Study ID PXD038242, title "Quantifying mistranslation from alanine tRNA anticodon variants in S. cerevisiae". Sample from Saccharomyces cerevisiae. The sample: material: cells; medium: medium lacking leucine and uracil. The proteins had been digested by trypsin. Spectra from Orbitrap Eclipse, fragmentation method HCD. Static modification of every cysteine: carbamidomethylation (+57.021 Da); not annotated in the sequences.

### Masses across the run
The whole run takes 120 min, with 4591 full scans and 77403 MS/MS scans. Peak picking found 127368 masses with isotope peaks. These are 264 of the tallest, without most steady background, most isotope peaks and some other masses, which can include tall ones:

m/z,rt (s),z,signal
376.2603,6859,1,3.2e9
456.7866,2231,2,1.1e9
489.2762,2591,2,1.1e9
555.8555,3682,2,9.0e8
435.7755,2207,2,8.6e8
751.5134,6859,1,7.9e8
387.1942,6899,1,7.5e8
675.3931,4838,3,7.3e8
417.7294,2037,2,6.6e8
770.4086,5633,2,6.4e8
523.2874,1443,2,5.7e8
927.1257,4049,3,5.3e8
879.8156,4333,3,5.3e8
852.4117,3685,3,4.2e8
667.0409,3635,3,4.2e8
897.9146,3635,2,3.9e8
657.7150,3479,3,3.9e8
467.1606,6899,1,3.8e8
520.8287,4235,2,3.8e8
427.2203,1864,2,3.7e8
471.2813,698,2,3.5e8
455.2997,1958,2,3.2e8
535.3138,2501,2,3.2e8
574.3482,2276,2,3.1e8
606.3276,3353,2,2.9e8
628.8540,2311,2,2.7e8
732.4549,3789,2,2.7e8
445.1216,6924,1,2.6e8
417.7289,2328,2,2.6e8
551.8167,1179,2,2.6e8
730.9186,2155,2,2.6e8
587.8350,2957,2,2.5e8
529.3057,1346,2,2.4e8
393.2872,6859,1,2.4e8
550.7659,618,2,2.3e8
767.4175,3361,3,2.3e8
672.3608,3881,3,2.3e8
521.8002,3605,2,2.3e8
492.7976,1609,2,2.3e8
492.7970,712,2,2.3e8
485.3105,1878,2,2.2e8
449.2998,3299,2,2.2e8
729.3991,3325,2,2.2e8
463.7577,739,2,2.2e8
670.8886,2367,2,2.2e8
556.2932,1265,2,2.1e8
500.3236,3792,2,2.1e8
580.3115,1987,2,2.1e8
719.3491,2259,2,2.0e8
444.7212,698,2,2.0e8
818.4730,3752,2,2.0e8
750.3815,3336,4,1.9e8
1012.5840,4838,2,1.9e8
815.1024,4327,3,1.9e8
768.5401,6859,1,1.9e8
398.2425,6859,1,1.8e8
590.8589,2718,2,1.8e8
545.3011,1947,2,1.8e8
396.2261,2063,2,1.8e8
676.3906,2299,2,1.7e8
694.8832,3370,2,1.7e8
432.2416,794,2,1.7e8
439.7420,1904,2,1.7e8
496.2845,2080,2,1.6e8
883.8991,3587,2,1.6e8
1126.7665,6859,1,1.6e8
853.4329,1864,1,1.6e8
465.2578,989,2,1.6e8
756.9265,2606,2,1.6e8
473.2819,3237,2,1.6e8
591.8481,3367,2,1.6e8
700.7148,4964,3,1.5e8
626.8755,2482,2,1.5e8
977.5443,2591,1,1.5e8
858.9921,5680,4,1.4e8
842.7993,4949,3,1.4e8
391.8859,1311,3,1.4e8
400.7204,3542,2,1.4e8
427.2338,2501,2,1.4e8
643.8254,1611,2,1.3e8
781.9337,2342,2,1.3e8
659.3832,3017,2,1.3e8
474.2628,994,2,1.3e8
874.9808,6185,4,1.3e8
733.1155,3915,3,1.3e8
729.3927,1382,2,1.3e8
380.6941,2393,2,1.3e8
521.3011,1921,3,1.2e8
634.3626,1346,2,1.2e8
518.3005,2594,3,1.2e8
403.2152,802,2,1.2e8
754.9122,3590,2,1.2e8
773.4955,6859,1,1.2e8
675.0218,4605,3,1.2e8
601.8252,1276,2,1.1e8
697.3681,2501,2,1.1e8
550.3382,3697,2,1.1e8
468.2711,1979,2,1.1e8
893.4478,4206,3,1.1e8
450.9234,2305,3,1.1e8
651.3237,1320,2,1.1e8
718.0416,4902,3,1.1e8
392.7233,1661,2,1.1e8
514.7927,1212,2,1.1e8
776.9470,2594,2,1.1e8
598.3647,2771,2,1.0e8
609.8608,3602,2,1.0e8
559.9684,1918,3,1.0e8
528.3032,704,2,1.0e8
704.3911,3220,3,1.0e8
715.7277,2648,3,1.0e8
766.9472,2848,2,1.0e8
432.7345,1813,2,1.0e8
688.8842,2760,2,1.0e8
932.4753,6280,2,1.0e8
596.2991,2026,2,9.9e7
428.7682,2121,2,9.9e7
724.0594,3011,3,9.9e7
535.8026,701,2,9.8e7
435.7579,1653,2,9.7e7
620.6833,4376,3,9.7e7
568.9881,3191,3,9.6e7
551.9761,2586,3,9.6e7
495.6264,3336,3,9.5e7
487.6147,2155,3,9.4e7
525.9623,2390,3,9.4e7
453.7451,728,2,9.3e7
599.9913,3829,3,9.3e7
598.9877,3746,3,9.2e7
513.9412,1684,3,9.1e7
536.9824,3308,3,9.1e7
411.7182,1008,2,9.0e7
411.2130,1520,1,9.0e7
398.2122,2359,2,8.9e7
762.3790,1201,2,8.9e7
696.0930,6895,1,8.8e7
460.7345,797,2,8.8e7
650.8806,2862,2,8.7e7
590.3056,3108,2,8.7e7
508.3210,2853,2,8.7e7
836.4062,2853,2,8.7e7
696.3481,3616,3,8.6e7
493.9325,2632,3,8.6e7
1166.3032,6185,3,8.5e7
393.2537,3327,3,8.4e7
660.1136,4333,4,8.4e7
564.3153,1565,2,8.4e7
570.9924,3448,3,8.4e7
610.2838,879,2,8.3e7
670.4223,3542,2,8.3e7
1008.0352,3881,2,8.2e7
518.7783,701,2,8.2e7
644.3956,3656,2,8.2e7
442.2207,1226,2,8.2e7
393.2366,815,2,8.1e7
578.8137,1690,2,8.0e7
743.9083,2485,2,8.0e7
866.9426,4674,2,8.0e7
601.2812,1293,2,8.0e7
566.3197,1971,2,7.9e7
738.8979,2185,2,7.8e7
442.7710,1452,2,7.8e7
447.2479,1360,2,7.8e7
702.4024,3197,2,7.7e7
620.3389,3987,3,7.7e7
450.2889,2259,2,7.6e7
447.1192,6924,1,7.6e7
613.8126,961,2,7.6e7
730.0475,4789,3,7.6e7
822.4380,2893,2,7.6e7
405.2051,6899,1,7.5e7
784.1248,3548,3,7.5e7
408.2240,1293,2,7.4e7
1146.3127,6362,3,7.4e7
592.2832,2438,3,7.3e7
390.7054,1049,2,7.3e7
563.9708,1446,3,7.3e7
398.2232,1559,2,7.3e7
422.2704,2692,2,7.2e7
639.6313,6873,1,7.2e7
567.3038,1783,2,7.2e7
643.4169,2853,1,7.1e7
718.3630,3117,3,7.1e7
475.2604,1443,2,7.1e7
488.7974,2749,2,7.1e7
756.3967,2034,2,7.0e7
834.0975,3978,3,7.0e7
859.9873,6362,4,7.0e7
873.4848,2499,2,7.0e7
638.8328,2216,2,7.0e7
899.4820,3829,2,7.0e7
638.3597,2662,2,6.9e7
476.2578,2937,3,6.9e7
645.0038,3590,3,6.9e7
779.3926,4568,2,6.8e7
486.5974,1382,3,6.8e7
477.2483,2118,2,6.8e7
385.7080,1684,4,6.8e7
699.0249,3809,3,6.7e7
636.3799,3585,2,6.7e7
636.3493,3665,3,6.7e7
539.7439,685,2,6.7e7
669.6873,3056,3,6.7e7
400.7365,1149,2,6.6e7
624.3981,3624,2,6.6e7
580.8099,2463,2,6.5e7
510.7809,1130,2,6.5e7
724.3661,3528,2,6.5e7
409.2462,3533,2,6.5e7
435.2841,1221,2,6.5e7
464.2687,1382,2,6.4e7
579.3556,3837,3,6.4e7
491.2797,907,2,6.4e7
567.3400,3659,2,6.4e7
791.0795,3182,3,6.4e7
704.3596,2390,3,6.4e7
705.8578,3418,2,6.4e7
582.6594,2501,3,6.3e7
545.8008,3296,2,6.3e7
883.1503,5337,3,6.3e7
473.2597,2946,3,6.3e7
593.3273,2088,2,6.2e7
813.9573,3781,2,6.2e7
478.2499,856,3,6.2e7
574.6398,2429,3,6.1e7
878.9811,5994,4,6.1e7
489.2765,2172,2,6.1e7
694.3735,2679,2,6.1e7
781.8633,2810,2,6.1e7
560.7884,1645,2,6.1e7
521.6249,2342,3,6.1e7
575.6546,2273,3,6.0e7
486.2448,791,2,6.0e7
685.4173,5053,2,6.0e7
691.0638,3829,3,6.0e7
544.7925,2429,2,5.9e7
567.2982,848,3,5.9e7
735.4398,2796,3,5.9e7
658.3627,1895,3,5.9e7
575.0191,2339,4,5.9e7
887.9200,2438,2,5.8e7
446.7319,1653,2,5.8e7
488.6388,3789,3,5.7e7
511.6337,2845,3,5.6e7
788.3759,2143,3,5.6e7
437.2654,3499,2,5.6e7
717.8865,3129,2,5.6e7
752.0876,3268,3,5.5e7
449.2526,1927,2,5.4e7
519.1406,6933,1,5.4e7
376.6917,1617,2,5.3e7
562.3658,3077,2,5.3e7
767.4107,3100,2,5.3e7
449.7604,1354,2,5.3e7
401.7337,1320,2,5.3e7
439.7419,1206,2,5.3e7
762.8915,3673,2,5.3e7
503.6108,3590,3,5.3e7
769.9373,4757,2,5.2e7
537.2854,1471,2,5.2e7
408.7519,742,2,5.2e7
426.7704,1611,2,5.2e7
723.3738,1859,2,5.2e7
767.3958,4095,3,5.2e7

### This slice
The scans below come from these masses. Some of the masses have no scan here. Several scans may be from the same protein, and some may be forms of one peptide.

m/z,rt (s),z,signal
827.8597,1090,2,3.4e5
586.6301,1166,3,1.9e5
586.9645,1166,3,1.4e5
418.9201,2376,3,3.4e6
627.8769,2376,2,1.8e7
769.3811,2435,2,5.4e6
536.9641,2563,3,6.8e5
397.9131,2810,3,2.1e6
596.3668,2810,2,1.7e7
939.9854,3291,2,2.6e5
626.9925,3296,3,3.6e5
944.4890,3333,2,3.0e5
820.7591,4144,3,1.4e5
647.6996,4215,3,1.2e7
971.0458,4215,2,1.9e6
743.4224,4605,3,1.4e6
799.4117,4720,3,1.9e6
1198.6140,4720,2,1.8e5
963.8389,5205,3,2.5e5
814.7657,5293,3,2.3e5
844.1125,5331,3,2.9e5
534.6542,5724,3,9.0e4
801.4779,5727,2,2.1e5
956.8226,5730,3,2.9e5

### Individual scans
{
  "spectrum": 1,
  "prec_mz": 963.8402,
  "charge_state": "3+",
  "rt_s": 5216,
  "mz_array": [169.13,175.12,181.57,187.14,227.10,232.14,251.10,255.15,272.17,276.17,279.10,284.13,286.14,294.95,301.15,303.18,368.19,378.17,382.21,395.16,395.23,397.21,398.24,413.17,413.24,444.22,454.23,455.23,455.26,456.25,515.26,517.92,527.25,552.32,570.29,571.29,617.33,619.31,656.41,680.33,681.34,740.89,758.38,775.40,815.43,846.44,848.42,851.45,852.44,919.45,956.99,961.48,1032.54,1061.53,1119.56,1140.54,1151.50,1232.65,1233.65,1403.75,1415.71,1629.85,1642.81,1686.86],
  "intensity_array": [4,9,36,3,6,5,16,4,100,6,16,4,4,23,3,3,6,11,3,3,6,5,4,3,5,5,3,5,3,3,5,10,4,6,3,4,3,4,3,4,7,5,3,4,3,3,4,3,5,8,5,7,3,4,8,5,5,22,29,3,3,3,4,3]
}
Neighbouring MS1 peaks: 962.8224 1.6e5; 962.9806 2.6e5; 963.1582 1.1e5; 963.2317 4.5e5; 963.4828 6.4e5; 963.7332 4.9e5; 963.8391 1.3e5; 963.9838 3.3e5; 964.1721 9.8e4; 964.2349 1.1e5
Fragment matches: 175.12 [y1+ +R], 276.17 [y2+ +T], 619.31 [y5+ +DID], 848.42 [y7+ +TQ], 919.45 [y8+ +A], 1032.54 [y9+ +L], 1119.56 [y10+ +S], 1232.65 [y11+ +L], 413.24 [b3+ +ELK(+42.01)], 301.15 [y5-H2O++], 395.23 [b3-H2O+], 1233.65 [y11+ isotope]
ID: ELK(+42.01)VQDATSSGVNATLLSLATQDIDTR via the M+1 peak
Reliability: good, 85%

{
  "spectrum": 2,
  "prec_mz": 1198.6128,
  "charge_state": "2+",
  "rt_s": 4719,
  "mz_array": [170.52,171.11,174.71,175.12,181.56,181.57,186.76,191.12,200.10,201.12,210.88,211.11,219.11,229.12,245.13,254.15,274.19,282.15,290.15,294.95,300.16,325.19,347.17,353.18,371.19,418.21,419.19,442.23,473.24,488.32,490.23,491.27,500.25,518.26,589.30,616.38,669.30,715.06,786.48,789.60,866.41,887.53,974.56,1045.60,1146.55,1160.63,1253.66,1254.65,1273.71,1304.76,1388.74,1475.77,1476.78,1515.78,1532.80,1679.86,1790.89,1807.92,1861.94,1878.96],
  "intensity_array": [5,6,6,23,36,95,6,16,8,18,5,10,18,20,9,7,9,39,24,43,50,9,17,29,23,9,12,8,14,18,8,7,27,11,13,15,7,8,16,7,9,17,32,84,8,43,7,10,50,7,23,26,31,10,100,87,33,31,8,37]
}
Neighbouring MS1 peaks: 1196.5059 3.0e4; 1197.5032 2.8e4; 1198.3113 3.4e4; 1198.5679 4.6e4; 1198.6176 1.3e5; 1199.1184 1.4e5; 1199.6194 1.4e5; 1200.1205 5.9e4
Fragment matches: 175.12 [y1+ +R], 274.19 [y2+ +V], 488.32 [y4+ +TL], 616.38 [y5+ +Q], 786.48 [y6+ +K(+42.01)], 887.53 [y7+ +T], 974.56 [y8+ +S], 1045.60 [y9+ +A], 1160.63 [y10+ +D], 1273.71 [y11+ +L], 1388.74 [y12+ +D], 1475.77 [y13+ +S], 1532.80 [y14+ +G], 1679.86 [y15+ +F], 1807.92 [y16+ +Q], 1878.96 [y17+ +A], 229.12 [b2+ +EV], 300.16 [b3+ +A], 371.19 [b4+ +A], 518.26 [b5+ +F], 589.30 [b6+ +A], 1790.89 [y16-NH3+], 1861.94 [y17-NH3+], 211.11 [b2-H2O+], 282.15 [b3-H2O+], 353.18 [b4-H2O+], 500.25 [b5-H2O+], 201.12 [a2+], 171.11 [int. VA], 191.12 [int. AF-CO], 200.10 [int. AQ], 219.11 [int. AF], 290.15 [int. AAF], 347.17 [int. FAQ], 418.21 [int. AFAQ], 1476.78 [y13+ isotope]
ID: EVAAFAQFGSDLDASTK(+42.01)QTLVR
Reliability: firm, 99%

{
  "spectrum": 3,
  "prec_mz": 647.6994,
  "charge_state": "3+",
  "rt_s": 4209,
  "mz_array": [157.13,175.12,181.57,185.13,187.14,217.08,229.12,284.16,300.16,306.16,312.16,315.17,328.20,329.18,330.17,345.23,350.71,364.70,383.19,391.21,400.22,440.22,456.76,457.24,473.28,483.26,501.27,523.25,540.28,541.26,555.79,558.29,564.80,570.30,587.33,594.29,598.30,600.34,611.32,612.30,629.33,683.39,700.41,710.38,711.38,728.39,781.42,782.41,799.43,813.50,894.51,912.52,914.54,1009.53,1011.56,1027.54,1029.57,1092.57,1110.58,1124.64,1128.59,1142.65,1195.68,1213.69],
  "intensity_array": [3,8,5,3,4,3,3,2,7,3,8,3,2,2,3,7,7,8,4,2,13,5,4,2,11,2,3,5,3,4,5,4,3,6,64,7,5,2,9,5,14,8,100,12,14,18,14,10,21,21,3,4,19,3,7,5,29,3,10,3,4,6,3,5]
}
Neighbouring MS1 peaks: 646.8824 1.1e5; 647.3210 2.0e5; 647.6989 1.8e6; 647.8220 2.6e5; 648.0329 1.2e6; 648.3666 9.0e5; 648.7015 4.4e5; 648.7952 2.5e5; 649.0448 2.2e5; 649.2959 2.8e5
Fragment matches: 175.12 [y1+ +R], 345.23 [y2+ +K(+42.01)], 473.28 [y3+ +Q], 587.33 [y4+ +N], 700.41 [y5+ +L], 350.71 [y5++], 813.50 [y6+ +I], 914.54 [y7+ +T], 1029.57 [y8+ +D], 1142.65 [y9+ +L], 1213.69 [y10+ +A], 457.24 [b4+], 558.29 [b5+ +T], 629.33 [b6+ +A], 315.17 [b6++], 728.39 [b7+ +V], 364.70 [b7++], 799.43 [b8+ +A], 400.22 [b8++], 912.52 [b9+ +L], 456.76 [b9++], 1027.54 [b10+ +D], 1128.59 [b11+ +T], 564.80 [b11++], 328.20 [y2-NH3+], 570.30 [y4-NH3+], 683.39 [y5-NH3+], 1011.56 [y8-H2O+], 1124.64 [y9-H2O+], 1195.68 [y10-H2O+], 440.22 [b4-NH3+], 540.28 [b5-H2O+], 541.26 [b5-NH3+], 611.32 [b6-H2O+], 612.30 [b6-NH3+], 306.16 [b6-H2O++], 710.38 [b7-H2O+], 781.42 [b8-H2O+], 391.21 [b8-H2O++], 894.51 [b9-H2O+], 1009.53 [b10-H2O+], 1110.58 [b11-H2O+], 555.79 [b11-H2O++], 157.13 [int. AL-CO], 185.13 [int. AL], 217.08 [int. DT], 229.12 [int. LD], 300.16 [int. ALD], 312.16 [int. LDT-H2O], 329.18 [int. TGK(+42.01)], 330.17 [int. LDT]
ID: QTGK(+42.01)TAVALDTILNQK(+42.01)R
Reliability: fair, 70%

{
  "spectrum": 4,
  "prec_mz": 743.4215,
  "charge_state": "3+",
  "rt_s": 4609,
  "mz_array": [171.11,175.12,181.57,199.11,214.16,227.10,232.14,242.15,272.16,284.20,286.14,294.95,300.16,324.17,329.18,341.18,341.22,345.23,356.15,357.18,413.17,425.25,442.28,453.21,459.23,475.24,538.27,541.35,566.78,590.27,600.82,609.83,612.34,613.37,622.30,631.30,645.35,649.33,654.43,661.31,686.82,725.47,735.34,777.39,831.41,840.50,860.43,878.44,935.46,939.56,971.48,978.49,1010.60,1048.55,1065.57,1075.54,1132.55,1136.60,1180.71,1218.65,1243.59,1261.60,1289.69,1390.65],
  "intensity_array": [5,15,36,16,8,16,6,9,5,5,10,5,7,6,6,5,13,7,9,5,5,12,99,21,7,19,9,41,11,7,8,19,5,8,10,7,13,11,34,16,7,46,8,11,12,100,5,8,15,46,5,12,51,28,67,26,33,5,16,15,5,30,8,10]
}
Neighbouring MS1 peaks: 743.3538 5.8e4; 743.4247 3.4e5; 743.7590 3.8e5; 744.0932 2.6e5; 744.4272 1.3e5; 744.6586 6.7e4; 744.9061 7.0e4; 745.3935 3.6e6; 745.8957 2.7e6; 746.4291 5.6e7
Fragment matches: 175.12 [y1+ +R], 232.14 [y2+ +G], 345.23 [y3+ +I], 442.28 [y4+ +P], 541.35 [y5+ +V], 654.43 [y6+ +L], 725.47 [y7+ +A], 840.50 [y8+ +D], 939.56 [y9+ +V], 1010.60 [y10+ +A], 1180.71 [y11+ +K(+42.01)], 324.17 [b3+ +SVH], 453.21 [b4+ +E], 649.33 [b6+ +PV], 777.39 [b7+ +Q], 878.44 [b8+ +T], 935.46 [b9+ +G], 1048.55 [b10+ +L], 1218.65 [b11+ +K(+42.01)], 609.83 [b11++], 1289.69 [b12+ +A], 645.35 [b12++], 425.25 [y4-NH3+], 860.43 [b8-H2O+], 459.23 [b9-H2O++], 600.82 [b11-H2O++], 171.11 [int. GL], 199.11 [int. EP-CO], 214.16 [int. K(+42.01)A-CO], 227.10 [int. EP], 242.15 [int. K(+42.01)A], 272.16 [int. TGL], 284.20 [int. LK(+42.01)], 286.14 [int. AVD], 300.16 [int. DAL], 329.18 [int. VQT], 341.22 [int. GLK(+42.01)], 357.18 [int. AVDA]
ID: SVHEPVQTGLK(+42.01)AVDALVPIGR
Reliability: firm, 99%

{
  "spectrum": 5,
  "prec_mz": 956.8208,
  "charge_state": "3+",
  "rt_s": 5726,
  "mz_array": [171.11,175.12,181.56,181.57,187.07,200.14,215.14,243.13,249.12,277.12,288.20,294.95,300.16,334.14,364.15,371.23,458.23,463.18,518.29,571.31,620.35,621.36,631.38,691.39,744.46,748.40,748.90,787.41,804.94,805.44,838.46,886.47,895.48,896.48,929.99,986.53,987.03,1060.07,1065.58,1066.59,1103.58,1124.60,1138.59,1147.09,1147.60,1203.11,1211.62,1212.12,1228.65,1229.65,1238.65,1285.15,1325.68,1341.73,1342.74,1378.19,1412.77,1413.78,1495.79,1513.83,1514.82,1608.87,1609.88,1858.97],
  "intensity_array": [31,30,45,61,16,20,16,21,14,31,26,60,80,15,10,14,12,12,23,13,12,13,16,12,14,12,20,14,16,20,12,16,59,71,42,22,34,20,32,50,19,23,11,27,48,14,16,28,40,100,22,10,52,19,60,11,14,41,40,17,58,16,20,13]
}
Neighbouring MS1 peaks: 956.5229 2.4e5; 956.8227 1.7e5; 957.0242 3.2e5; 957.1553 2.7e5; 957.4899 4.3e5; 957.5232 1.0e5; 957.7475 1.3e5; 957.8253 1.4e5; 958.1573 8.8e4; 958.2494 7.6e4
Fragment matches: 175.12 [y1+ +R], 288.20 [y2+ +I], 518.29 [y4+ +TE], 631.38 [y5+ +L], 744.46 [y6+ +L], 1124.60 [y9+ +HNE], 1238.65 [y10+ +N], 1325.68 [y11+ +S], 1495.79 [y12+ +K(+42.01)], 748.40 [y12++], 1608.87 [y13+ +L], 804.94 [y13++], 886.47 [y14++ +Y], 1858.97 [y15+ +S], 929.99 [y15++], 986.53 [y16++ +L], 1060.07 [y17++ +F], 1103.58 [y18++ +S], 1147.09 [y19++ +S], 1211.62 [y20++ +E], 1285.15 [y21++ +F], 1378.19 [y23++ +GE], 171.11 [b2+ +IG], 300.16 [b3+ +E], 1138.59 [y19-NH3++], 1203.11 [y20-NH3++], 334.14 [int. GEF], 364.15 [int. FES], 371.23 [int. LK(+42.01)S], 463.18 [int. GEFE], 748.90 [y12++ isotope], 805.44 [y13++ isotope], 987.03 [y16++ isotope], 1147.60 [y19++ isotope], 1212.12 [y20++ isotope], 1609.88 [y13+ isotope]
ID: IGEFESSFLSYLK(+42.01)SNHNELLTEIR
Reliability: firm, 99%

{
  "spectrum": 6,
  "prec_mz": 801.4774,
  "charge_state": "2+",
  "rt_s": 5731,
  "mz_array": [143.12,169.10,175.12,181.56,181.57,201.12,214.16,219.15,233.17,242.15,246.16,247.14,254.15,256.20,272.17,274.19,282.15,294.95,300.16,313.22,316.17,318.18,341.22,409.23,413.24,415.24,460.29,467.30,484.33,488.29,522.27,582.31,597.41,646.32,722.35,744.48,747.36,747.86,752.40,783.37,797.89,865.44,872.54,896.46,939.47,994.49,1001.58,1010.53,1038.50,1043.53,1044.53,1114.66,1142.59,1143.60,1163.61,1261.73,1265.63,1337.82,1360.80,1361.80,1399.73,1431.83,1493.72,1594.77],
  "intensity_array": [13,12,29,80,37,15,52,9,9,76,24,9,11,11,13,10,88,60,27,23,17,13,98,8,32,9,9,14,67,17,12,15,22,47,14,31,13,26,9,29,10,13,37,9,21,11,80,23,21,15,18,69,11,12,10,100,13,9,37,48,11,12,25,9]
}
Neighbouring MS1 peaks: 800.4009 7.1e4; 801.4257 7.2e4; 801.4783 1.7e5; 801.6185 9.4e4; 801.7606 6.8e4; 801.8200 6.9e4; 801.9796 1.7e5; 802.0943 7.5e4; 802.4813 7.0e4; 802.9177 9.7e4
Fragment matches: 175.12 [y1+ +R], 274.19 [y2+ +V], 484.33 [y4+ +PI], 597.41 [y5+ +L], 744.48 [y6+ +F], 872.54 [y7+ +Q], 1001.58 [y8+ +E], 1114.66 [y9+ +I], 1261.73 [y10+ +F], 1360.80 [y11+ +V], 1431.83 [y12+ +A], 242.15 [b2+ +K(+42.01)A], 341.22 [b3+ +V], 488.29 [b4+ +F], 467.30 [y4-NH3+], 143.12 [a1+], 214.16 [a2+], 313.22 [a3+], 460.29 [a4+], 219.15 [int. VF-CO], 247.14 [int. VF], 318.18 [int. AVF], 1361.80 [y11+ isotope]
ID: K(+42.01)AVFIEQFLPIVR
Reliability: firm, 98%

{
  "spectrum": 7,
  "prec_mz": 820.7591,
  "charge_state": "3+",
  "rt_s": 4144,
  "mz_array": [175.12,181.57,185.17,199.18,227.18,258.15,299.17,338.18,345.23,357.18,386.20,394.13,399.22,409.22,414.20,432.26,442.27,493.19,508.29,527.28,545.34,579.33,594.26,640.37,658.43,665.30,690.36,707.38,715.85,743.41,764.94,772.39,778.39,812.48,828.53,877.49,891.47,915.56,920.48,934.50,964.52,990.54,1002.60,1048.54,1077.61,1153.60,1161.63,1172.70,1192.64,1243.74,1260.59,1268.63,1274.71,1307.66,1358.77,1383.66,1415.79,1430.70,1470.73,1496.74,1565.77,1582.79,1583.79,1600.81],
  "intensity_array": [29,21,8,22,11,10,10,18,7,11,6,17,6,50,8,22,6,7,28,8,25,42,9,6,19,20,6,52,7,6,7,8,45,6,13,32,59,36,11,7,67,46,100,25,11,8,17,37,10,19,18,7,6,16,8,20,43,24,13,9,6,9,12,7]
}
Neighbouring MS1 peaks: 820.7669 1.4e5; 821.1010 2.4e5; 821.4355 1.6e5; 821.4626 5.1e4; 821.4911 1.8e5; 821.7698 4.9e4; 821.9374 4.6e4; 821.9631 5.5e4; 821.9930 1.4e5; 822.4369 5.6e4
Fragment matches: 175.12 [y1+ +R], 338.18 [y2+ +Y], 409.22 [y3+ +A], 508.29 [y4+ +V], 579.33 [y5+ +A], 707.38 [y6+ +Q], 877.49 [y7+ +K(+42.01)], 964.52 [y8+ +S], 1077.61 [y9+ +L], 1192.64 [y10+ +D], 1307.66 [y11+ +D], 1470.73 [y12+ +Y], 594.26 [b5+], 665.30 [b6+ +A], 778.39 [b7+ +L], 891.47 [b8+ +I], 990.54 [b9+ +V], 1153.60 [b10+ +Y], 1268.63 [b11+ +D], 1383.66 [b12+ +D], 1496.74 [b13+ +L], 1583.79 [b14+ +S], 690.36 [y6-NH3+], 1565.77 [b14-H2O+], 199.18 [int. LI-CO], 227.18 [int. LI], 258.15 [int. SK(+42.01)], 299.17 [int. K(+42.01)Q], 386.20 [int. SK(+42.01)Q], 394.13 [int. YDD], 493.19 [int. VYDD]
ID: DNGK(+42.01)HALIVYDDLSK(+42.01)QAVAYR
Reliability: good, 90%

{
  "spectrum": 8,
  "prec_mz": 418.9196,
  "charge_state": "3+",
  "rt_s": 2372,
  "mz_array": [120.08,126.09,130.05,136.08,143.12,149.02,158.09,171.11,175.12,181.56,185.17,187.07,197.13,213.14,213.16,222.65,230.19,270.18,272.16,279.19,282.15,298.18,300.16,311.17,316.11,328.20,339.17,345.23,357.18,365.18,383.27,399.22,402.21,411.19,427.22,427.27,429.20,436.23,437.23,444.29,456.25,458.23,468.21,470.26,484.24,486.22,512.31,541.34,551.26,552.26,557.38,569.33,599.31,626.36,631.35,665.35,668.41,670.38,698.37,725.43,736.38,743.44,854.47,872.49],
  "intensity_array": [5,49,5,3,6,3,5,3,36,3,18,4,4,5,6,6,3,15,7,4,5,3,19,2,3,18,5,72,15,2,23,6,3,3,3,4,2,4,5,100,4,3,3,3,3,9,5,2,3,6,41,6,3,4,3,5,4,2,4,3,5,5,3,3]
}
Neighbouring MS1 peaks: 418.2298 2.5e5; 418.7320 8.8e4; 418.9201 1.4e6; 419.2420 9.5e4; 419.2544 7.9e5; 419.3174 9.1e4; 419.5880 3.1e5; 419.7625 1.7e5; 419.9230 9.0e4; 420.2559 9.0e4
Fragment matches: 175.12 [y1+ +R], 345.23 [y2+ +K(+42.01)], 444.29 [y3+ +V], 222.65 [y3++], 557.38 [y4+ +L], 279.19 [y4++], 743.44 [y6+ +GE], 872.49 [y7+ +E], 213.16 [b2+ +LV], 383.27 [b3+ +K(+42.01)], 512.31 [b4+ +E], 569.33 [b5+ +G], 698.37 [b6+ +E], 158.09 [y1-NH3+], 328.20 [y2-NH3+], 427.27 [y3-NH3+], 668.41 [y5-H2O+], 725.43 [y6-H2O+], 854.47 [y7-H2O+], 185.17 [a2+], 541.34 [a5+], 670.38 [a6+], 187.07 [int. EG], 270.18 [int. VK(+42.01)], 272.16 [int. K(+42.01)E-CO], 282.15 [int. K(+42.01)E-H2O], 300.16 [int. K(+42.01)E], 316.11 [int. EGE], 339.17 [int. K(+42.01)EG-H2O], 357.18 [int. K(+42.01)EG], 399.22 [int. VK(+42.01)E], 429.20 [int. EGEL], 486.22 [int. K(+42.01)EGE], 126.09 [imm(K(ac)-NH3)], 143.12 [imm(K(ac))]
ID: LVK(+42.01)EGELVK(+42.01)R
Reliability: good, 90%

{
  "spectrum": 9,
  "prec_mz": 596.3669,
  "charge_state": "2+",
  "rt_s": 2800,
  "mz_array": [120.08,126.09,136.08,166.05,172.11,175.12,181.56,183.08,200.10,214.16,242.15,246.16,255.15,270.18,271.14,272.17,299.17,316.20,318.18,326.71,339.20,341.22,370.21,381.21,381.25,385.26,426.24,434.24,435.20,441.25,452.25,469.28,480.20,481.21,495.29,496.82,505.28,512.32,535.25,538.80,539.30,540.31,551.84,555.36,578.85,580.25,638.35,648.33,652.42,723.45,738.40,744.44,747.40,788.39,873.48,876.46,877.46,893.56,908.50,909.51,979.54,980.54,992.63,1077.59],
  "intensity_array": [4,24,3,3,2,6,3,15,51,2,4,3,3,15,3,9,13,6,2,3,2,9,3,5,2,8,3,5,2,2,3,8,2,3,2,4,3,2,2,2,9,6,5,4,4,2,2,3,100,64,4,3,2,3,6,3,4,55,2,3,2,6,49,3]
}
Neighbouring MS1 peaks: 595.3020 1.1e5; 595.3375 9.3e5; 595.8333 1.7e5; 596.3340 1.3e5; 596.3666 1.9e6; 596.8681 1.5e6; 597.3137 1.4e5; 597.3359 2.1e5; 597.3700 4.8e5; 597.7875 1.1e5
Fragment matches: 175.12 [y1+ +R], 272.17 [y2+ +P], 385.26 [y3+ +L], 555.36 [y5+ +GI], 652.42 [y6+ +P], 326.71 [y6++], 723.45 [y7+ +A], 893.56 [y8+ +K(+42.01)], 992.63 [y9+ +V], 496.82 [y9++], 200.10 [b2+ +AQ], 299.17 [b3+ +V], 469.28 [b4+ +K(+42.01)], 540.31 [b5+ +A], 255.15 [y2-NH3+], 183.08 [b2-NH3+], 452.25 [b4-NH3+], 172.11 [a2+], 512.32 [a5+], 214.16 [int. K(+42.01)A-CO], 242.15 [int. K(+42.01)A], 270.18 [int. VK(+42.01)], 339.20 [int. K(+42.01)AP], 341.22 [int. VK(+42.01)A], 381.25 [int. PGIL], 126.09 [imm(K(ac)-NH3)]
ID: AQVK(+42.01)APGILPR
Reliability: firm, 99%

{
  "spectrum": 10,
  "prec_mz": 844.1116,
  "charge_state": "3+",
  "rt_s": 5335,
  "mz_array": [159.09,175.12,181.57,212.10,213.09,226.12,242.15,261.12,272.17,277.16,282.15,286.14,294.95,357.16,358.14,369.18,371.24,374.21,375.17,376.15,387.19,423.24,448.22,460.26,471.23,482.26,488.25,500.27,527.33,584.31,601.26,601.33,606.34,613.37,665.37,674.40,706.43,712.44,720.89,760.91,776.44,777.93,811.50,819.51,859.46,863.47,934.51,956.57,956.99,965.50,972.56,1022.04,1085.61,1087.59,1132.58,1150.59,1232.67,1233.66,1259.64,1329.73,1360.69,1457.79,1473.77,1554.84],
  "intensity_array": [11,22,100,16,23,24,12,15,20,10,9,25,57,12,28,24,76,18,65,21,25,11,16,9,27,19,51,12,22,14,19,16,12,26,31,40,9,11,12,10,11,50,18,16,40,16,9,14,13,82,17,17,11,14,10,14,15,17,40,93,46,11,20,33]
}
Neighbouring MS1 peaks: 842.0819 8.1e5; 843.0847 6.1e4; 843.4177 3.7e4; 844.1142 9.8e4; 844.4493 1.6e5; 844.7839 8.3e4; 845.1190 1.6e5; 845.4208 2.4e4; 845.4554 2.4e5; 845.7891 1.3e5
Fragment matches: 175.12 [y1+ +R], 423.24 [y3+ +FT], 706.43 [y5+ +K(+42.01)L], 819.51 [y6+ +L], 956.57 [y7+ +H], 1085.61 [y8+ +E], 1232.67 [y9+ +F], 1329.73 [y10+ +P], 665.37 [y10++], 1457.79 [y11+ +Q], 1554.84 [y12+ +P], 777.93 [y12++], 859.46 [y13++ +Y], 965.50 [y15++ +PD], 1022.04 [y16++ +I], 212.10 [b2+ +NP], 375.17 [b3+ +Y], 488.25 [b4+ +L], 601.33 [b5+ +I], 720.89 [y11-NH3++], 956.99 [y15-NH3++], 357.16 [b3-H2O+], 358.14 [b3-NH3+], 471.23 [b4-NH3+], 584.31 [b5-NH3+], 460.26 [a4+], 213.09 [int. PD], 226.12 [int. PQ], 261.12 [int. PY], 277.16 [int. YL], 374.21 [int. PYL], 376.15 [int. PDY], 601.26 [int. PDYPQ]
ID: NPYLIPDYPQPFEHLK(+42.01)LFTR
Reliability: firm, 99%

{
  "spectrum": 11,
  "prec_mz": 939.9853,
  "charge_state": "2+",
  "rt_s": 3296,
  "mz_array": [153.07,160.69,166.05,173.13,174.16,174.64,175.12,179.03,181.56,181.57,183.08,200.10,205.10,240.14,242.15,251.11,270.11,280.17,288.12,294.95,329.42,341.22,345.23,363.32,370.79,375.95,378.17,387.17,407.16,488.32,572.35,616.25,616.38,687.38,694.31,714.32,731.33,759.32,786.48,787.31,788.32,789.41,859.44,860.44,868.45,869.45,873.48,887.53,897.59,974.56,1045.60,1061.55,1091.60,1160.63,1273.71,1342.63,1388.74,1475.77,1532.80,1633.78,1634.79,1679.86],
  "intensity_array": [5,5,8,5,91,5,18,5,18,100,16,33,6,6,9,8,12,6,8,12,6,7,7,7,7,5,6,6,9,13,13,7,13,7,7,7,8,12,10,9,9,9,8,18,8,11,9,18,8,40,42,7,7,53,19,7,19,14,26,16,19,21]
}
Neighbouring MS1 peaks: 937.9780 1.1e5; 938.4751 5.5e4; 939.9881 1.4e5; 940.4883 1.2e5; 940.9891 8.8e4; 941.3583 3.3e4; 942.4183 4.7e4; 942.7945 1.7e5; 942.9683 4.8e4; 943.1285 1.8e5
Compared with scan 2, this peptide measures about 517.25 Da lighter. Shared peaks include scan 2's y8+, y9+, y10+, y11+, y12+, y13+, y14+ and y15+.
Fragment matches: 175.12 [y1+ +R], 488.32 [y4+ +TLV], 616.38 [y5+ +Q], 786.48 [y6+ +K(+42.01)], 887.53 [y7+ +T], 974.56 [y8+ +S], 1045.60 [y9+ +A], 1160.63 [y10+ +D], 1273.71 [y11+ +L], 1388.74 [y12+ +D], 1475.77 [y13+ +S], 1532.80 [y14+ +G], 1679.86 [y15+ +F], 200.10 [b2+ +AQ], 183.08 [b2-NH3+], 387.17 [b4-NH3+], 407.16 [int. FGSD]
ID: AQFGSDLDASTK(+42.01)QTLVR
Reliability: firm, 99%

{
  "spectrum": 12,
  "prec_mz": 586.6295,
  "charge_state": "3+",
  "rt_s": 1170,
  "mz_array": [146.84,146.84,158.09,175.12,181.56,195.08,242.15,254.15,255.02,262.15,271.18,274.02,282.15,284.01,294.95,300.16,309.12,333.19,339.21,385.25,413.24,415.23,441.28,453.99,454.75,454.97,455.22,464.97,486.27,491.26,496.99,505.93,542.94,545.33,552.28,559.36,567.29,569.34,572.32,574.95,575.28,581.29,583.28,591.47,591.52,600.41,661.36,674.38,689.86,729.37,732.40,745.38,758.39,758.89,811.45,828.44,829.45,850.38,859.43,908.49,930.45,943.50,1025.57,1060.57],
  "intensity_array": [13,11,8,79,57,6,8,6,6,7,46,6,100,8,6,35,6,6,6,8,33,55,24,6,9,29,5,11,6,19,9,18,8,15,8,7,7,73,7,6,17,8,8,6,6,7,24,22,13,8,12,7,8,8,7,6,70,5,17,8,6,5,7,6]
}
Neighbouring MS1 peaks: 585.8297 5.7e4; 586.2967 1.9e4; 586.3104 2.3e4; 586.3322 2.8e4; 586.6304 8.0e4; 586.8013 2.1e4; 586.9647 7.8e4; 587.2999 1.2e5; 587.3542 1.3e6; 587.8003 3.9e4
Fragment matches: 175.12 [y1+ +R], 559.36 [y4+ +LTK(+42.01)], 674.38 [y5+ +D], 811.45 [y6+ +H], 908.49 [y7+ +P], 454.75 [y7++], 689.86 [y11++], 758.39 [y12++ +H], 505.93 [y12+++], 850.38 [b7+], 158.09 [y1-NH3+], 271.18 [y4-H2O++], 567.29 [y9-NH3++], 385.25 [int. LTK(+42.01)], 758.89 [y12++ isotope]
ID: NQHLDQNPHDLTK(+42.01)R
Reliability: good, 90%

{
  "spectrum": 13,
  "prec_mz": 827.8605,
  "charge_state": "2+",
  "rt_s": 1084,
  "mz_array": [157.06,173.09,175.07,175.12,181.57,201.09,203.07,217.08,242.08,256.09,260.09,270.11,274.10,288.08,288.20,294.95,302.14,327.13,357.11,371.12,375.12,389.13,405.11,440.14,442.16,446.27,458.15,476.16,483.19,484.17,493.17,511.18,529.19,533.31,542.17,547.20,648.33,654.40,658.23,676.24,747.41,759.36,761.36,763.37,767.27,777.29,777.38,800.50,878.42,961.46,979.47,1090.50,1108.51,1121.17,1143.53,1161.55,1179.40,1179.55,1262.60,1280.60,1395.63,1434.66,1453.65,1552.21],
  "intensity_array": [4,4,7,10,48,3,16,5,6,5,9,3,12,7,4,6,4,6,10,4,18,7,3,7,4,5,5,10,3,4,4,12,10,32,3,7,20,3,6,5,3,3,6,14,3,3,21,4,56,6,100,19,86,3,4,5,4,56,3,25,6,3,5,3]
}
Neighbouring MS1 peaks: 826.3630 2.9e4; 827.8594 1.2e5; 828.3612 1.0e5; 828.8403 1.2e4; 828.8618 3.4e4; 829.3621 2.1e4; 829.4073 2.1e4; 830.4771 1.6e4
Fragment matches: 175.12 [y1+ +R], 288.20 [y2+ +L], 446.27 [y4+ +GT], 533.31 [y5+ +S], 648.33 [y6+ +D], 777.38 [y7+ +E], 878.42 [y8+ +T], 979.47 [y9+ +T], 1108.51 [y10+ +E], 1179.55 [y11+ +A], 1280.60 [y12+ +T], 1395.63 [y13+ +D], 203.07 [b2+ +SD], 260.09 [b3+ +G], 375.12 [b4+ +D], 476.16 [b5+ +T], 547.20 [b6+ +A], 676.24 [b7+ +E], 777.29 [b8+ +T], 759.36 [y7-H2O+], 961.46 [y9-H2O+], 1090.50 [y10-H2O+], 1161.55 [y11-H2O+], 1262.60 [y12-H2O+], 242.08 [b3-H2O+], 357.11 [b4-H2O+], 458.15 [b5-H2O+], 529.19 [b6-H2O+], 658.23 [b7-H2O+], 175.07 [a2+], 173.09 [int. TA], 201.09 [int. AE], 217.08 [int. DT], 256.09 [int. GDT-H2O], 274.10 [int. GDT], 288.08 [int. DGD], 302.14 [int. TAE], 389.13 [int. DGDT]
ID: SDGDTAETTEDSGTLR
Reliability: firm, 99%

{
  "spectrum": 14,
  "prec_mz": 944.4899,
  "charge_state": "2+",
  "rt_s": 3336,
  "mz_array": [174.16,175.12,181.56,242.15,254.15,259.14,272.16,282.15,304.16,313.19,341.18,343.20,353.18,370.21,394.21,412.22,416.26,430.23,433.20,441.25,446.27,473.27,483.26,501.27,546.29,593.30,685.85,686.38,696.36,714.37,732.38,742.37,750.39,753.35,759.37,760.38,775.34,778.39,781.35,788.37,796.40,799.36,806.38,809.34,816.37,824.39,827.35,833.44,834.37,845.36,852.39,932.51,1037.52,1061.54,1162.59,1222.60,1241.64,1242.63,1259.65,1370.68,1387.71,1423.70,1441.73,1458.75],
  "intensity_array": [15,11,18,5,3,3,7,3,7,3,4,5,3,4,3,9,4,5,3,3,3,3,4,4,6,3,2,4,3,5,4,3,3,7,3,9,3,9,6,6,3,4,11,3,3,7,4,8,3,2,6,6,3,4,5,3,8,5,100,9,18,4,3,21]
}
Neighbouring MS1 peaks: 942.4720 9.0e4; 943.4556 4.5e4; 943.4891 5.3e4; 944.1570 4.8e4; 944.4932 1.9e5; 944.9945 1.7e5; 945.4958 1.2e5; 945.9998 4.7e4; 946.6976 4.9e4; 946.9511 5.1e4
Fragment matches: 175.12 [y1+ +R], 304.16 [y2+ +E], 433.20 [y3+ +E], 546.29 [y4+ +L], 833.44 [y7+ +SSI], 932.51 [y8+ +V], 1061.54 [y9+ +E], 1162.59 [y10+ +T], 1259.65 [y11+ +P], 1387.71 [y12+ +Q], 1458.75 [y13+ +A], 430.23 [b4+], 501.27 [b5+ +A], 1241.64 [y11-H2O+], 1242.63 [y11-NH3+], 1370.68 [y12-NH3+], 685.85 [y12-NH3++], 1441.73 [y13-NH3+], 412.22 [b4-H2O+], 483.26 [b5-H2O+], 1037.52 [b10-H2O+], 473.27 [a5+], 242.15 [int. K(+42.01)A], 254.15 [int. TK(+42.01)-H2O], 272.16 [int. TK(+42.01)], 343.20 [int. TK(+42.01)A], 370.21 [int. K(+42.01)AQ]
ID: ASTK(+42.01)AQPTEVSSILEER
Reliability: firm, 99%

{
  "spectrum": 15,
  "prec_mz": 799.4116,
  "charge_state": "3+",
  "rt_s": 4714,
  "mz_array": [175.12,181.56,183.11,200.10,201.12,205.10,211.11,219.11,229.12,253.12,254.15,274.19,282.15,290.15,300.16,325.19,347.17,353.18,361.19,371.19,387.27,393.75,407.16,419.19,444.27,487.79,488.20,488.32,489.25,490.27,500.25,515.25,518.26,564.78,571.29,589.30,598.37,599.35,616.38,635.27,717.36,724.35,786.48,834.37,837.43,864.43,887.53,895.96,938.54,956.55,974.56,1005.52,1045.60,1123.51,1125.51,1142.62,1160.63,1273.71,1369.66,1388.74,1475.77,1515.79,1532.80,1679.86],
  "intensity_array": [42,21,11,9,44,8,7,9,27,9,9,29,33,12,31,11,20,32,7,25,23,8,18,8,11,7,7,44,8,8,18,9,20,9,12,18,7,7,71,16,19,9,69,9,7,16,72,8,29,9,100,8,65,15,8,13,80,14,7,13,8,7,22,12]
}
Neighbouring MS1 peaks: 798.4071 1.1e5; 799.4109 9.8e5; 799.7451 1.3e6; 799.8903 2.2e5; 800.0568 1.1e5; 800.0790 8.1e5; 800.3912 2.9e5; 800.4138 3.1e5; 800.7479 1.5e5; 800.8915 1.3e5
Same neutral mass as scan 2, at another charge and at about the same time. Recurring here: that scan's y8+, y9+, y10+, y11+, y12+, y13+, y14+ and y15+.
Fragment matches: 175.12 [y1+ +R], 274.19 [y2+ +V], 387.27 [y3+ +L], 488.32 [y4+ +T], 616.38 [y5+ +Q], 786.48 [y6+ +K(+42.01)], 393.75 [y6++], 887.53 [y7+ +T], 444.27 [y7++], 974.56 [y8+ +S], 487.79 [y8++], 1045.60 [y9+ +A], 1160.63 [y10+ +D], 1273.71 [y11+ +L], 1388.74 [y12+ +D], 1475.77 [y13+ +S], 1532.80 [y14+ +G], 1679.86 [y15+ +F], 229.12 [b2+ +EV], 300.16 [b3+ +A], 371.19 [b4+ +A], 518.26 [b5+ +F], 589.30 [b6+ +A], 717.36 [b7+ +Q], 864.43 [b8+ +F], 1123.51 [b11+ +GSD], 598.37 [y5-H2O+], 599.35 [y5-NH3+], 956.55 [y8-H2O+], 1142.62 [y10-H2O+], 895.96 [y16-NH3++], 211.11 [b2-H2O+], 282.15 [b3-H2O+], 353.18 [b4-H2O+], 500.25 [b5-H2O+], 571.29 [b6-H2O+], 201.12 [a2+], 490.27 [a5+], 200.10 [int. AQ], 205.10 [int. FG], 219.11 [int. AF], 290.15 [int. AAF], 347.17 [int. FAQ], 361.19 [int. AAFA], 407.16 [int. FGSD]
ID: EVAAFAQFGSDLDASTK(+42.01)QTLVR
Reliability: firm, 99%

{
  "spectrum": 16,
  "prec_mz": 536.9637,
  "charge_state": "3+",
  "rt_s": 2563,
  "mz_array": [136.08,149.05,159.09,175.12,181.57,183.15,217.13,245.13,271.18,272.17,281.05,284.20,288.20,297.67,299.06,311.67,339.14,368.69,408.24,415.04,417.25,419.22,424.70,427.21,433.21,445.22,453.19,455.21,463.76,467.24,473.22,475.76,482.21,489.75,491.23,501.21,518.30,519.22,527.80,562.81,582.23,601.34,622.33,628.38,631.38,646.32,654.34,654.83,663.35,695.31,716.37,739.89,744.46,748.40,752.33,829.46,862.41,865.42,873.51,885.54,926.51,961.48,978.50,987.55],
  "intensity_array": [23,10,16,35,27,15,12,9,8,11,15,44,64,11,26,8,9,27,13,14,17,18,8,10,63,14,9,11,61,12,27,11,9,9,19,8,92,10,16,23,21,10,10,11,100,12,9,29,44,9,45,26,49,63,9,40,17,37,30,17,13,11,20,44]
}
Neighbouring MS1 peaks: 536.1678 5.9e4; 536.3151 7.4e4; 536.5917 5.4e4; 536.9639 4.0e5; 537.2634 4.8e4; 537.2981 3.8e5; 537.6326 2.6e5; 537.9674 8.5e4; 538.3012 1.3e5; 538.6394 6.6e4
Compared with scan 5, this peptide measures about 1259.57 Da lighter. Shared peaks include scan 5's y1+, y2+, y4+, y5+, y6+ and y12++.
Fragment matches: 175.12 [y1+ +R], 288.20 [y2+ +I], 417.25 [y3+ +E], 518.30 [y4+ +T], 631.38 [y5+ +L], 744.46 [y6+ +L], 873.51 [y7+ +E], 987.55 [y8+ +N], 562.81 [y9++ +H], 663.35 [y11++ +SN], 748.40 [y12++ +K(+42.01)], 284.20 [b2+ +LK(+42.01)], 622.33 [b5+ +SNH], 311.67 [b5++], 368.69 [b6++ +N], 865.42 [b7+ +E], 433.21 [b7++], 978.50 [b8+ +L], 489.75 [b8++], 271.18 [y2-NH3+], 654.34 [y11-H2O++], 654.83 [y11-NH3++], 739.89 [y12-NH3++], 424.70 [b7-NH3++], 961.48 [b8-NH3+], 339.14 [int. SNH], 453.19 [int. SNHN]
ID: LK(+42.01)SNHNELLTEIR
Reliability: firm, 99%

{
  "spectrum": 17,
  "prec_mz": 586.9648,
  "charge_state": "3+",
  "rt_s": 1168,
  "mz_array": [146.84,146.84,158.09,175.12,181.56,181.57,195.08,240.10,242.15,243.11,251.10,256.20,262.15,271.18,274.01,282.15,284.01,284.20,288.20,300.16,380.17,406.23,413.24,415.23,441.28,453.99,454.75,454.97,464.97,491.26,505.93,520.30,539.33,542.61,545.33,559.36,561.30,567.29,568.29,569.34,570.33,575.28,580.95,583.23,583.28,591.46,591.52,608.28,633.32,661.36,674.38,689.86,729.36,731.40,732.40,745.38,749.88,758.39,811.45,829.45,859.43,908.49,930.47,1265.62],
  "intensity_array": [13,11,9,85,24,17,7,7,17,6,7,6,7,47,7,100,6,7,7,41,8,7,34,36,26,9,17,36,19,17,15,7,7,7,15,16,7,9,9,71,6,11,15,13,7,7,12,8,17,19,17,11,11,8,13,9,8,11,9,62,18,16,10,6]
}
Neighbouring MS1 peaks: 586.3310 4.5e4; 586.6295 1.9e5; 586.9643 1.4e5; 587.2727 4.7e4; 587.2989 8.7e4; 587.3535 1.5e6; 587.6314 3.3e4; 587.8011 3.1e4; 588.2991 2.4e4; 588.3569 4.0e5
Fragment matches: 175.12 [y1+ +R], 559.36 [y4+ +LTK(+42.01)], 674.38 [y5+ +D], 811.45 [y6+ +H], 406.23 [y6++], 908.49 [y7+ +P], 454.75 [y7++], 1265.62 [y10+ +DQN], 633.32 [y10++], 689.86 [y11++ +L], 758.39 [y12++ +H], 505.93 [y12+++], 243.11 [b2+ +NQ], 380.17 [b3+ +H], 608.28 [b5+ +LD], 158.09 [y1-NH3+], 271.18 [y4-H2O++], 567.29 [y9-NH3++], 749.88 [y12-NH3++], 580.95 [prec-NH3+++]
ID: NQHLDQNPHDLTK(+42.01)R via the M+1 peak
Reliability: firm, 99%

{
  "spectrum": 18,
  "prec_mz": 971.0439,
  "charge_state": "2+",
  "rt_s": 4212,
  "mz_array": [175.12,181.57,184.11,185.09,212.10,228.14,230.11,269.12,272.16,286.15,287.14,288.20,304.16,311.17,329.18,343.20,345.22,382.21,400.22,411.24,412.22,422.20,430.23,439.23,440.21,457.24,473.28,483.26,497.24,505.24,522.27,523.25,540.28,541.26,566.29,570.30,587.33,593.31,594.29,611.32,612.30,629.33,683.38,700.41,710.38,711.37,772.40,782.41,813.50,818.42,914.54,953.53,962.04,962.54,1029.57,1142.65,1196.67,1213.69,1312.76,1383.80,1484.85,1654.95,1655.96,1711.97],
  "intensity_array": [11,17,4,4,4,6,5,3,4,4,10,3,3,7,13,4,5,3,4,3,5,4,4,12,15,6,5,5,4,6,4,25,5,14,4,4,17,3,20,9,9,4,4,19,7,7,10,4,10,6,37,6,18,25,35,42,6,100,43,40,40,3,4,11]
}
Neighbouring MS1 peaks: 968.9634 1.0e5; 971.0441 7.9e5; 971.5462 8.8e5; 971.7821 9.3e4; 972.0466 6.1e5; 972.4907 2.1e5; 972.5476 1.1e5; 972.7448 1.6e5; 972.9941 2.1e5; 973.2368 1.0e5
Fragment matches: 175.12 [y1+ +R], 345.22 [y2+ +K(+42.01)], 473.28 [y3+ +Q], 587.33 [y4+ +N], 700.41 [y5+ +L], 813.50 [y6+ +I], 914.54 [y7+ +T], 1029.57 [y8+ +D], 1142.65 [y9+ +L], 1213.69 [y10+ +A], 1312.76 [y11+ +V], 1383.80 [y12+ +A], 1484.85 [y13+ +T], 1654.95 [y14+ +K(+42.01)], 1711.97 [y15+ +G], 230.11 [b2+ +QT], 287.14 [b3+ +G], 457.24 [b4+ +K(+42.01)], 629.33 [b6+ +TA], 400.22 [b8++ +VA], 570.30 [y4-NH3+], 683.38 [y5-NH3+], 1196.67 [y10-NH3+], 212.10 [b2-H2O+], 269.12 [b3-H2O+], 439.23 [b4-H2O+], 440.21 [b4-NH3+], 540.28 [b5-H2O+], 541.26 [b5-NH3+], 611.32 [b6-H2O+], 612.30 [b6-NH3+], 710.38 [b7-H2O+], 711.37 [b7-NH3+], 782.41 [b8-NH3+], 962.04 [prec-H2O++], 962.54 [prec-NH3++], 228.14 [int. GK(+42.01)], 272.16 [int. K(+42.01)T], 311.17 [int. TGK(+42.01)-H2O], 329.18 [int. TGK(+42.01)], 343.20 [int. K(+42.01)TA], 430.23 [int. TGK(+42.01)T], 1655.96 [y14+ isotope]
ID: QTGK(+42.01)TAVALDTILNQK(+42.01)R
Reliability: good, 90%

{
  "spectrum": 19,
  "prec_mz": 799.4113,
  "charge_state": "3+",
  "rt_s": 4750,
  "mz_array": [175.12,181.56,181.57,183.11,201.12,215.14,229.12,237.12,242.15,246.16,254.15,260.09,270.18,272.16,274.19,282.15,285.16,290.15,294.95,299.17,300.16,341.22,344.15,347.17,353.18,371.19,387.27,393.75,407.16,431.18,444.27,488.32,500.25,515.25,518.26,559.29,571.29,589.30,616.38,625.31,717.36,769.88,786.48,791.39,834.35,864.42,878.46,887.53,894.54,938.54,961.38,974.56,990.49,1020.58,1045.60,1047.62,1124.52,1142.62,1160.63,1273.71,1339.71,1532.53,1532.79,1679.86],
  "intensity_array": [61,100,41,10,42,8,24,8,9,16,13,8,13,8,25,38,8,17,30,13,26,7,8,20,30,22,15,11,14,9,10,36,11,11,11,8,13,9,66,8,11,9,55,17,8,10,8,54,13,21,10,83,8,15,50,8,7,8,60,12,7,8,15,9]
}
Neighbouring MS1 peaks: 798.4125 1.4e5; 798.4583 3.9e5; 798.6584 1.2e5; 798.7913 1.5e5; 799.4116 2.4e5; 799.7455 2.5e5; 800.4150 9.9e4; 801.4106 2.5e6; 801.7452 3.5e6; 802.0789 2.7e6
Same precursor as scan 15. Recurring here: that scan's y7+, y7++, y8+, y9+, y10+, y11+, y14+ and y15+.
Fragment matches: 175.12 [y1+ +R], 274.19 [y2+ +V], 387.27 [y3+ +L], 488.32 [y4+ +T], 616.38 [y5+ +Q], 786.48 [y6+ +K(+42.01)], 393.75 [y6++], 887.53 [y7+ +T], 444.27 [y7++], 974.56 [y8+ +S], 1045.60 [y9+ +A], 1160.63 [y10+ +D], 1273.71 [y11+ +L], 1532.79 [y14+ +GSD], 1679.86 [y15+ +F], 229.12 [b2+ +EV], 300.16 [b3+ +A], 371.19 [b4+ +A], 518.26 [b5+ +F], 589.30 [b6+ +A], 717.36 [b7+ +Q], 864.42 [b8+ +F], 1142.62 [y10-H2O+], 282.15 [b3-H2O+], 353.18 [b4-H2O+], 500.25 [b5-H2O+], 571.29 [b6-H2O+], 201.12 [a2+], 272.16 [a3+], 215.14 [int. TL], 242.15 [int. VAA], 260.09 [int. GSD], 290.15 [int. AAF], 299.17 [int. K(+42.01)Q], 344.15 [int. DLD], 347.17 [int. FAQ], 407.16 [int. FGSD], 431.18 [int. SDLD]
ID: EVAAFAQFGSDLDASTK(+42.01)QTLVR
Reliability: firm, 99%

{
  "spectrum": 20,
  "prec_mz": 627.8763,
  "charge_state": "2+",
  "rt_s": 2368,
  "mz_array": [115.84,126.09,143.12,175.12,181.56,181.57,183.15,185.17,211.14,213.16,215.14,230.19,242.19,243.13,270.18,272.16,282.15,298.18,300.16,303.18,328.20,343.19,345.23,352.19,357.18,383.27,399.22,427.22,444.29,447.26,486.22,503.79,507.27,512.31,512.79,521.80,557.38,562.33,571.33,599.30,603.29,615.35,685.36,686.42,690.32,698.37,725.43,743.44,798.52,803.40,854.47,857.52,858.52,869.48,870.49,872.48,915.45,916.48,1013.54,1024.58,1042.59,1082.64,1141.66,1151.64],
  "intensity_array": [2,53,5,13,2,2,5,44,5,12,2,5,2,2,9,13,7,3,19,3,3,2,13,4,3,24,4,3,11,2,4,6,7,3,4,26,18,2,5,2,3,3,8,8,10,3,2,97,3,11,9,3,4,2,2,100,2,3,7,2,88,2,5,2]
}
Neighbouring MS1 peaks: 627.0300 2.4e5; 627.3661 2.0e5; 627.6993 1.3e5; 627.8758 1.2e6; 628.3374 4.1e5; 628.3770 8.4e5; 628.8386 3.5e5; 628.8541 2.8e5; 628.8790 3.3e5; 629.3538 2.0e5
Same neutral mass as scan 8, at another charge and at about the same time. The peaks in common include scan 8's b4+, b6+, y1+, y2+, y3+, y4+, y6+ and y7+.
Fragment matches: 175.12 [y1+ +R], 345.23 [y2+ +K(+42.01)], 444.29 [y3+ +V], 557.38 [y4+ +L], 686.42 [y5+ +E], 743.44 [y6+ +G], 872.48 [y7+ +E], 1042.59 [y8+ +K(+42.01)], 521.80 [y8++], 1141.66 [y9+ +V], 571.33 [y9++], 213.16 [b2+ +LV], 383.27 [b3+ +K(+42.01)], 512.31 [b4+ +E], 698.37 [b6+ +GE], 328.20 [y2-NH3+], 725.43 [y6-H2O+], 854.47 [y7-H2O+], 1024.58 [y8-H2O+], 512.79 [y8-H2O++], 562.33 [y9-H2O++], 185.17 [a2+], 215.14 [int. EL-CO], 242.19 [int. VK(+42.01)-CO], 243.13 [int. EL], 270.18 [int. VK(+42.01)], 272.16 [int. K(+42.01)E-CO], 282.15 [int. K(+42.01)E-H2O], 300.16 [int. K(+42.01)E], 357.18 [int. K(+42.01)EG], 399.22 [int. VK(+42.01)E], 486.22 [int. K(+42.01)EGE], 126.09 [imm(K(ac)-NH3)], 143.12 [imm(K(ac))]
ID: LVK(+42.01)EGELVK(+42.01)R
Reliability: good, 90%

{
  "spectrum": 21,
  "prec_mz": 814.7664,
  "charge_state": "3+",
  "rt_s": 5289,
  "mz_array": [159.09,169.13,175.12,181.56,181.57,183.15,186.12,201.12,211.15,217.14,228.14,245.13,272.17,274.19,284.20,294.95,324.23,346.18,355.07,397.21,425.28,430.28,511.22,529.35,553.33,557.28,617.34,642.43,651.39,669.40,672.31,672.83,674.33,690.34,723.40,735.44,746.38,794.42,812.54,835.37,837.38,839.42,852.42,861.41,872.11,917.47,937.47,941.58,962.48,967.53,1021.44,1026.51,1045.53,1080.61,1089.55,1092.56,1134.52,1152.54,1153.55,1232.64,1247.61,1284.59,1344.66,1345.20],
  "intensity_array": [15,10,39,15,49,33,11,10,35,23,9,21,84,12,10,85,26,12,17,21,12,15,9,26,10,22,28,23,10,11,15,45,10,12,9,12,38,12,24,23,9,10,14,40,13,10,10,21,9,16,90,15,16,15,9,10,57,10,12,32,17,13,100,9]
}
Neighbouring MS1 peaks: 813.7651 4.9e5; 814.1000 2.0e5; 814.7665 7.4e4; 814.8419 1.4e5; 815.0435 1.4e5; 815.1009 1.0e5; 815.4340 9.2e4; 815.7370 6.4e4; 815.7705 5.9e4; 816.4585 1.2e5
Fragment matches: 175.12 [y1+ +R], 274.19 [y2+ +V], 617.34 [y5+ +SQQ], 746.38 [y6+ +E], 861.41 [y7+ +D], 1021.44 [y8+ +C], 511.22 [y8++], 1134.52 [y9+ +I], 1247.61 [y10+ +L], 1344.66 [y11+ +P], 672.83 [y11++], 245.13 [b2+ +LM], 346.18 [b3+ +T], 669.40 [b6+ +PLL], 651.39 [b6-H2O+], 967.53 [b9-H2O+], 1080.61 [b10-H2O+], 217.14 [a2+], 324.23 [int. PLL], 425.28 [int. TPLL], 553.33 [int. PLLTQ]
ID: LMTPLLTQSIPLICDESQQVR
Reliability: firm, 99%

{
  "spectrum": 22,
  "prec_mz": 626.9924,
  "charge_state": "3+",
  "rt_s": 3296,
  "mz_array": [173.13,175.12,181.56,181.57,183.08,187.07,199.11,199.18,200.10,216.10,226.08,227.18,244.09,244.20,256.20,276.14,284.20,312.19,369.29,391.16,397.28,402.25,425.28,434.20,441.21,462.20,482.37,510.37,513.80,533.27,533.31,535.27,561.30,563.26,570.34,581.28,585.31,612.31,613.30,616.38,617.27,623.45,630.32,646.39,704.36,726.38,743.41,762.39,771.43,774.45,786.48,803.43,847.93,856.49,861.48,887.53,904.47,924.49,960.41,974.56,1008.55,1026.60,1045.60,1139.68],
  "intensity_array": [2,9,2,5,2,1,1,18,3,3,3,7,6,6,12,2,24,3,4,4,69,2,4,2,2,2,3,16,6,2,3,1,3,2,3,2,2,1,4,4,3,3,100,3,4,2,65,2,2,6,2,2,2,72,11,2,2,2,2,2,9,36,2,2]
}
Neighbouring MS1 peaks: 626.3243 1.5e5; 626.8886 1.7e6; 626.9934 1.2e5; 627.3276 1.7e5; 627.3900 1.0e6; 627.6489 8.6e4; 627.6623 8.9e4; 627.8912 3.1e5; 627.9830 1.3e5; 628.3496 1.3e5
Same neutral mass as scan 11, at another charge and at about the same time. The peaks in common include that scan's b2+, y1+, y5+, y6+, y7+, y8+ and y9+.
Fragment matches: 175.12 [y1+ +R], 616.38 [y5+], 786.48 [y6+ +K(+42.01)], 887.53 [y7+ +T], 974.56 [y8+ +S], 1045.60 [y9+ +A], 904.47 [y16++], 200.10 [b2+ +AQ], 183.08 [b2-NH3+]
ID: AQFGSDLDASTK(+42.01)QTLVR
Reliability: good, 85%

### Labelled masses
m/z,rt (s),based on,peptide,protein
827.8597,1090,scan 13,SDGDTAETTEDSGTLR,IPI1
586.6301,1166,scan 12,NQHLDQNPHDLTK(+42.01)R,IPI1
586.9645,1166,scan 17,NQHLDQNPHDLTK(+42.01)R via the M+1 peak,IPI1
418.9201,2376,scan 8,LVK(+42.01)EGELVK(+42.01)R,ATP1
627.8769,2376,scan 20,LVK(+42.01)EGELVK(+42.01)R,ATP1
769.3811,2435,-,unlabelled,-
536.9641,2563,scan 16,LK(+42.01)SNHNELLTEIR,ATP1
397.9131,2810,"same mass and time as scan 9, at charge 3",AQVK(+42.01)APGILPR,ATP1
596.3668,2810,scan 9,AQVK(+42.01)APGILPR,ATP1
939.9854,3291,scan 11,AQFGSDLDASTK(+42.01)QTLVR,ATP1
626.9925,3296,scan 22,AQFGSDLDASTK(+42.01)QTLVR,ATP1
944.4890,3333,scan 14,ASTK(+42.01)AQPTEVSSILEER,ATP1
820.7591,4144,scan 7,DNGK(+42.01)HALIVYDDLSK(+42.01)QAVAYR,ATP1
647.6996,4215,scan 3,QTGK(+42.01)TAVALDTILNQK(+42.01)R (uncertain),"ATP1, if the peptide is right"
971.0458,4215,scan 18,QTGK(+42.01)TAVALDTILNQK(+42.01)R,ATP1
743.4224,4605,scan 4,SVHEPVQTGLK(+42.01)AVDALVPIGR,ATP1
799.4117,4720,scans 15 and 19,EVAAFAQFGSDLDASTK(+42.01)QTLVR,ATP1
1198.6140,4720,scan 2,EVAAFAQFGSDLDASTK(+42.01)QTLVR,ATP1
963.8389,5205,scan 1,ELK(+42.01)VQDATSSGVNATLLSLATQDIDTR via the M+1 peak,IPI1
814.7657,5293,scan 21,LMTPLLTQSIPLICDESQQVR,IPI1
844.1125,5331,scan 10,NPYLIPDYPQPFEHLK(+42.01)LFTR,IPI1
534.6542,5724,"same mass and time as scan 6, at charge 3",K(+42.01)AVFIEQFLPIVR,IPI1
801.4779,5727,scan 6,K(+42.01)AVFIEQFLPIVR,IPI1
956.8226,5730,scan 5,IGEFESSFLSYLK(+42.01)SNHNELLTEIR,ATP1

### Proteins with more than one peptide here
- Scans 1, 6, 10, 12, 13, 17 and 21: 6 peptides of Pre-rRNA-processing protein IPI1 (IPI1, P38803). These scans cover residues 45-58, 89-109 and 230-305 of its 334 residues.
- Scans 2, 4, 5, 7, 8, 9, 11, 14, 15, 16, 18, 19, 20 and 22: 10 peptides of ATP synthase subunit alpha, mitochondrial (ATP1, P07251). These scans cover residues 36-52, 118-127, 166-176, 178-198, 209-225, 296-316, 436-457 and 498-521 of its 545 residues. Scan 3 may belong here too.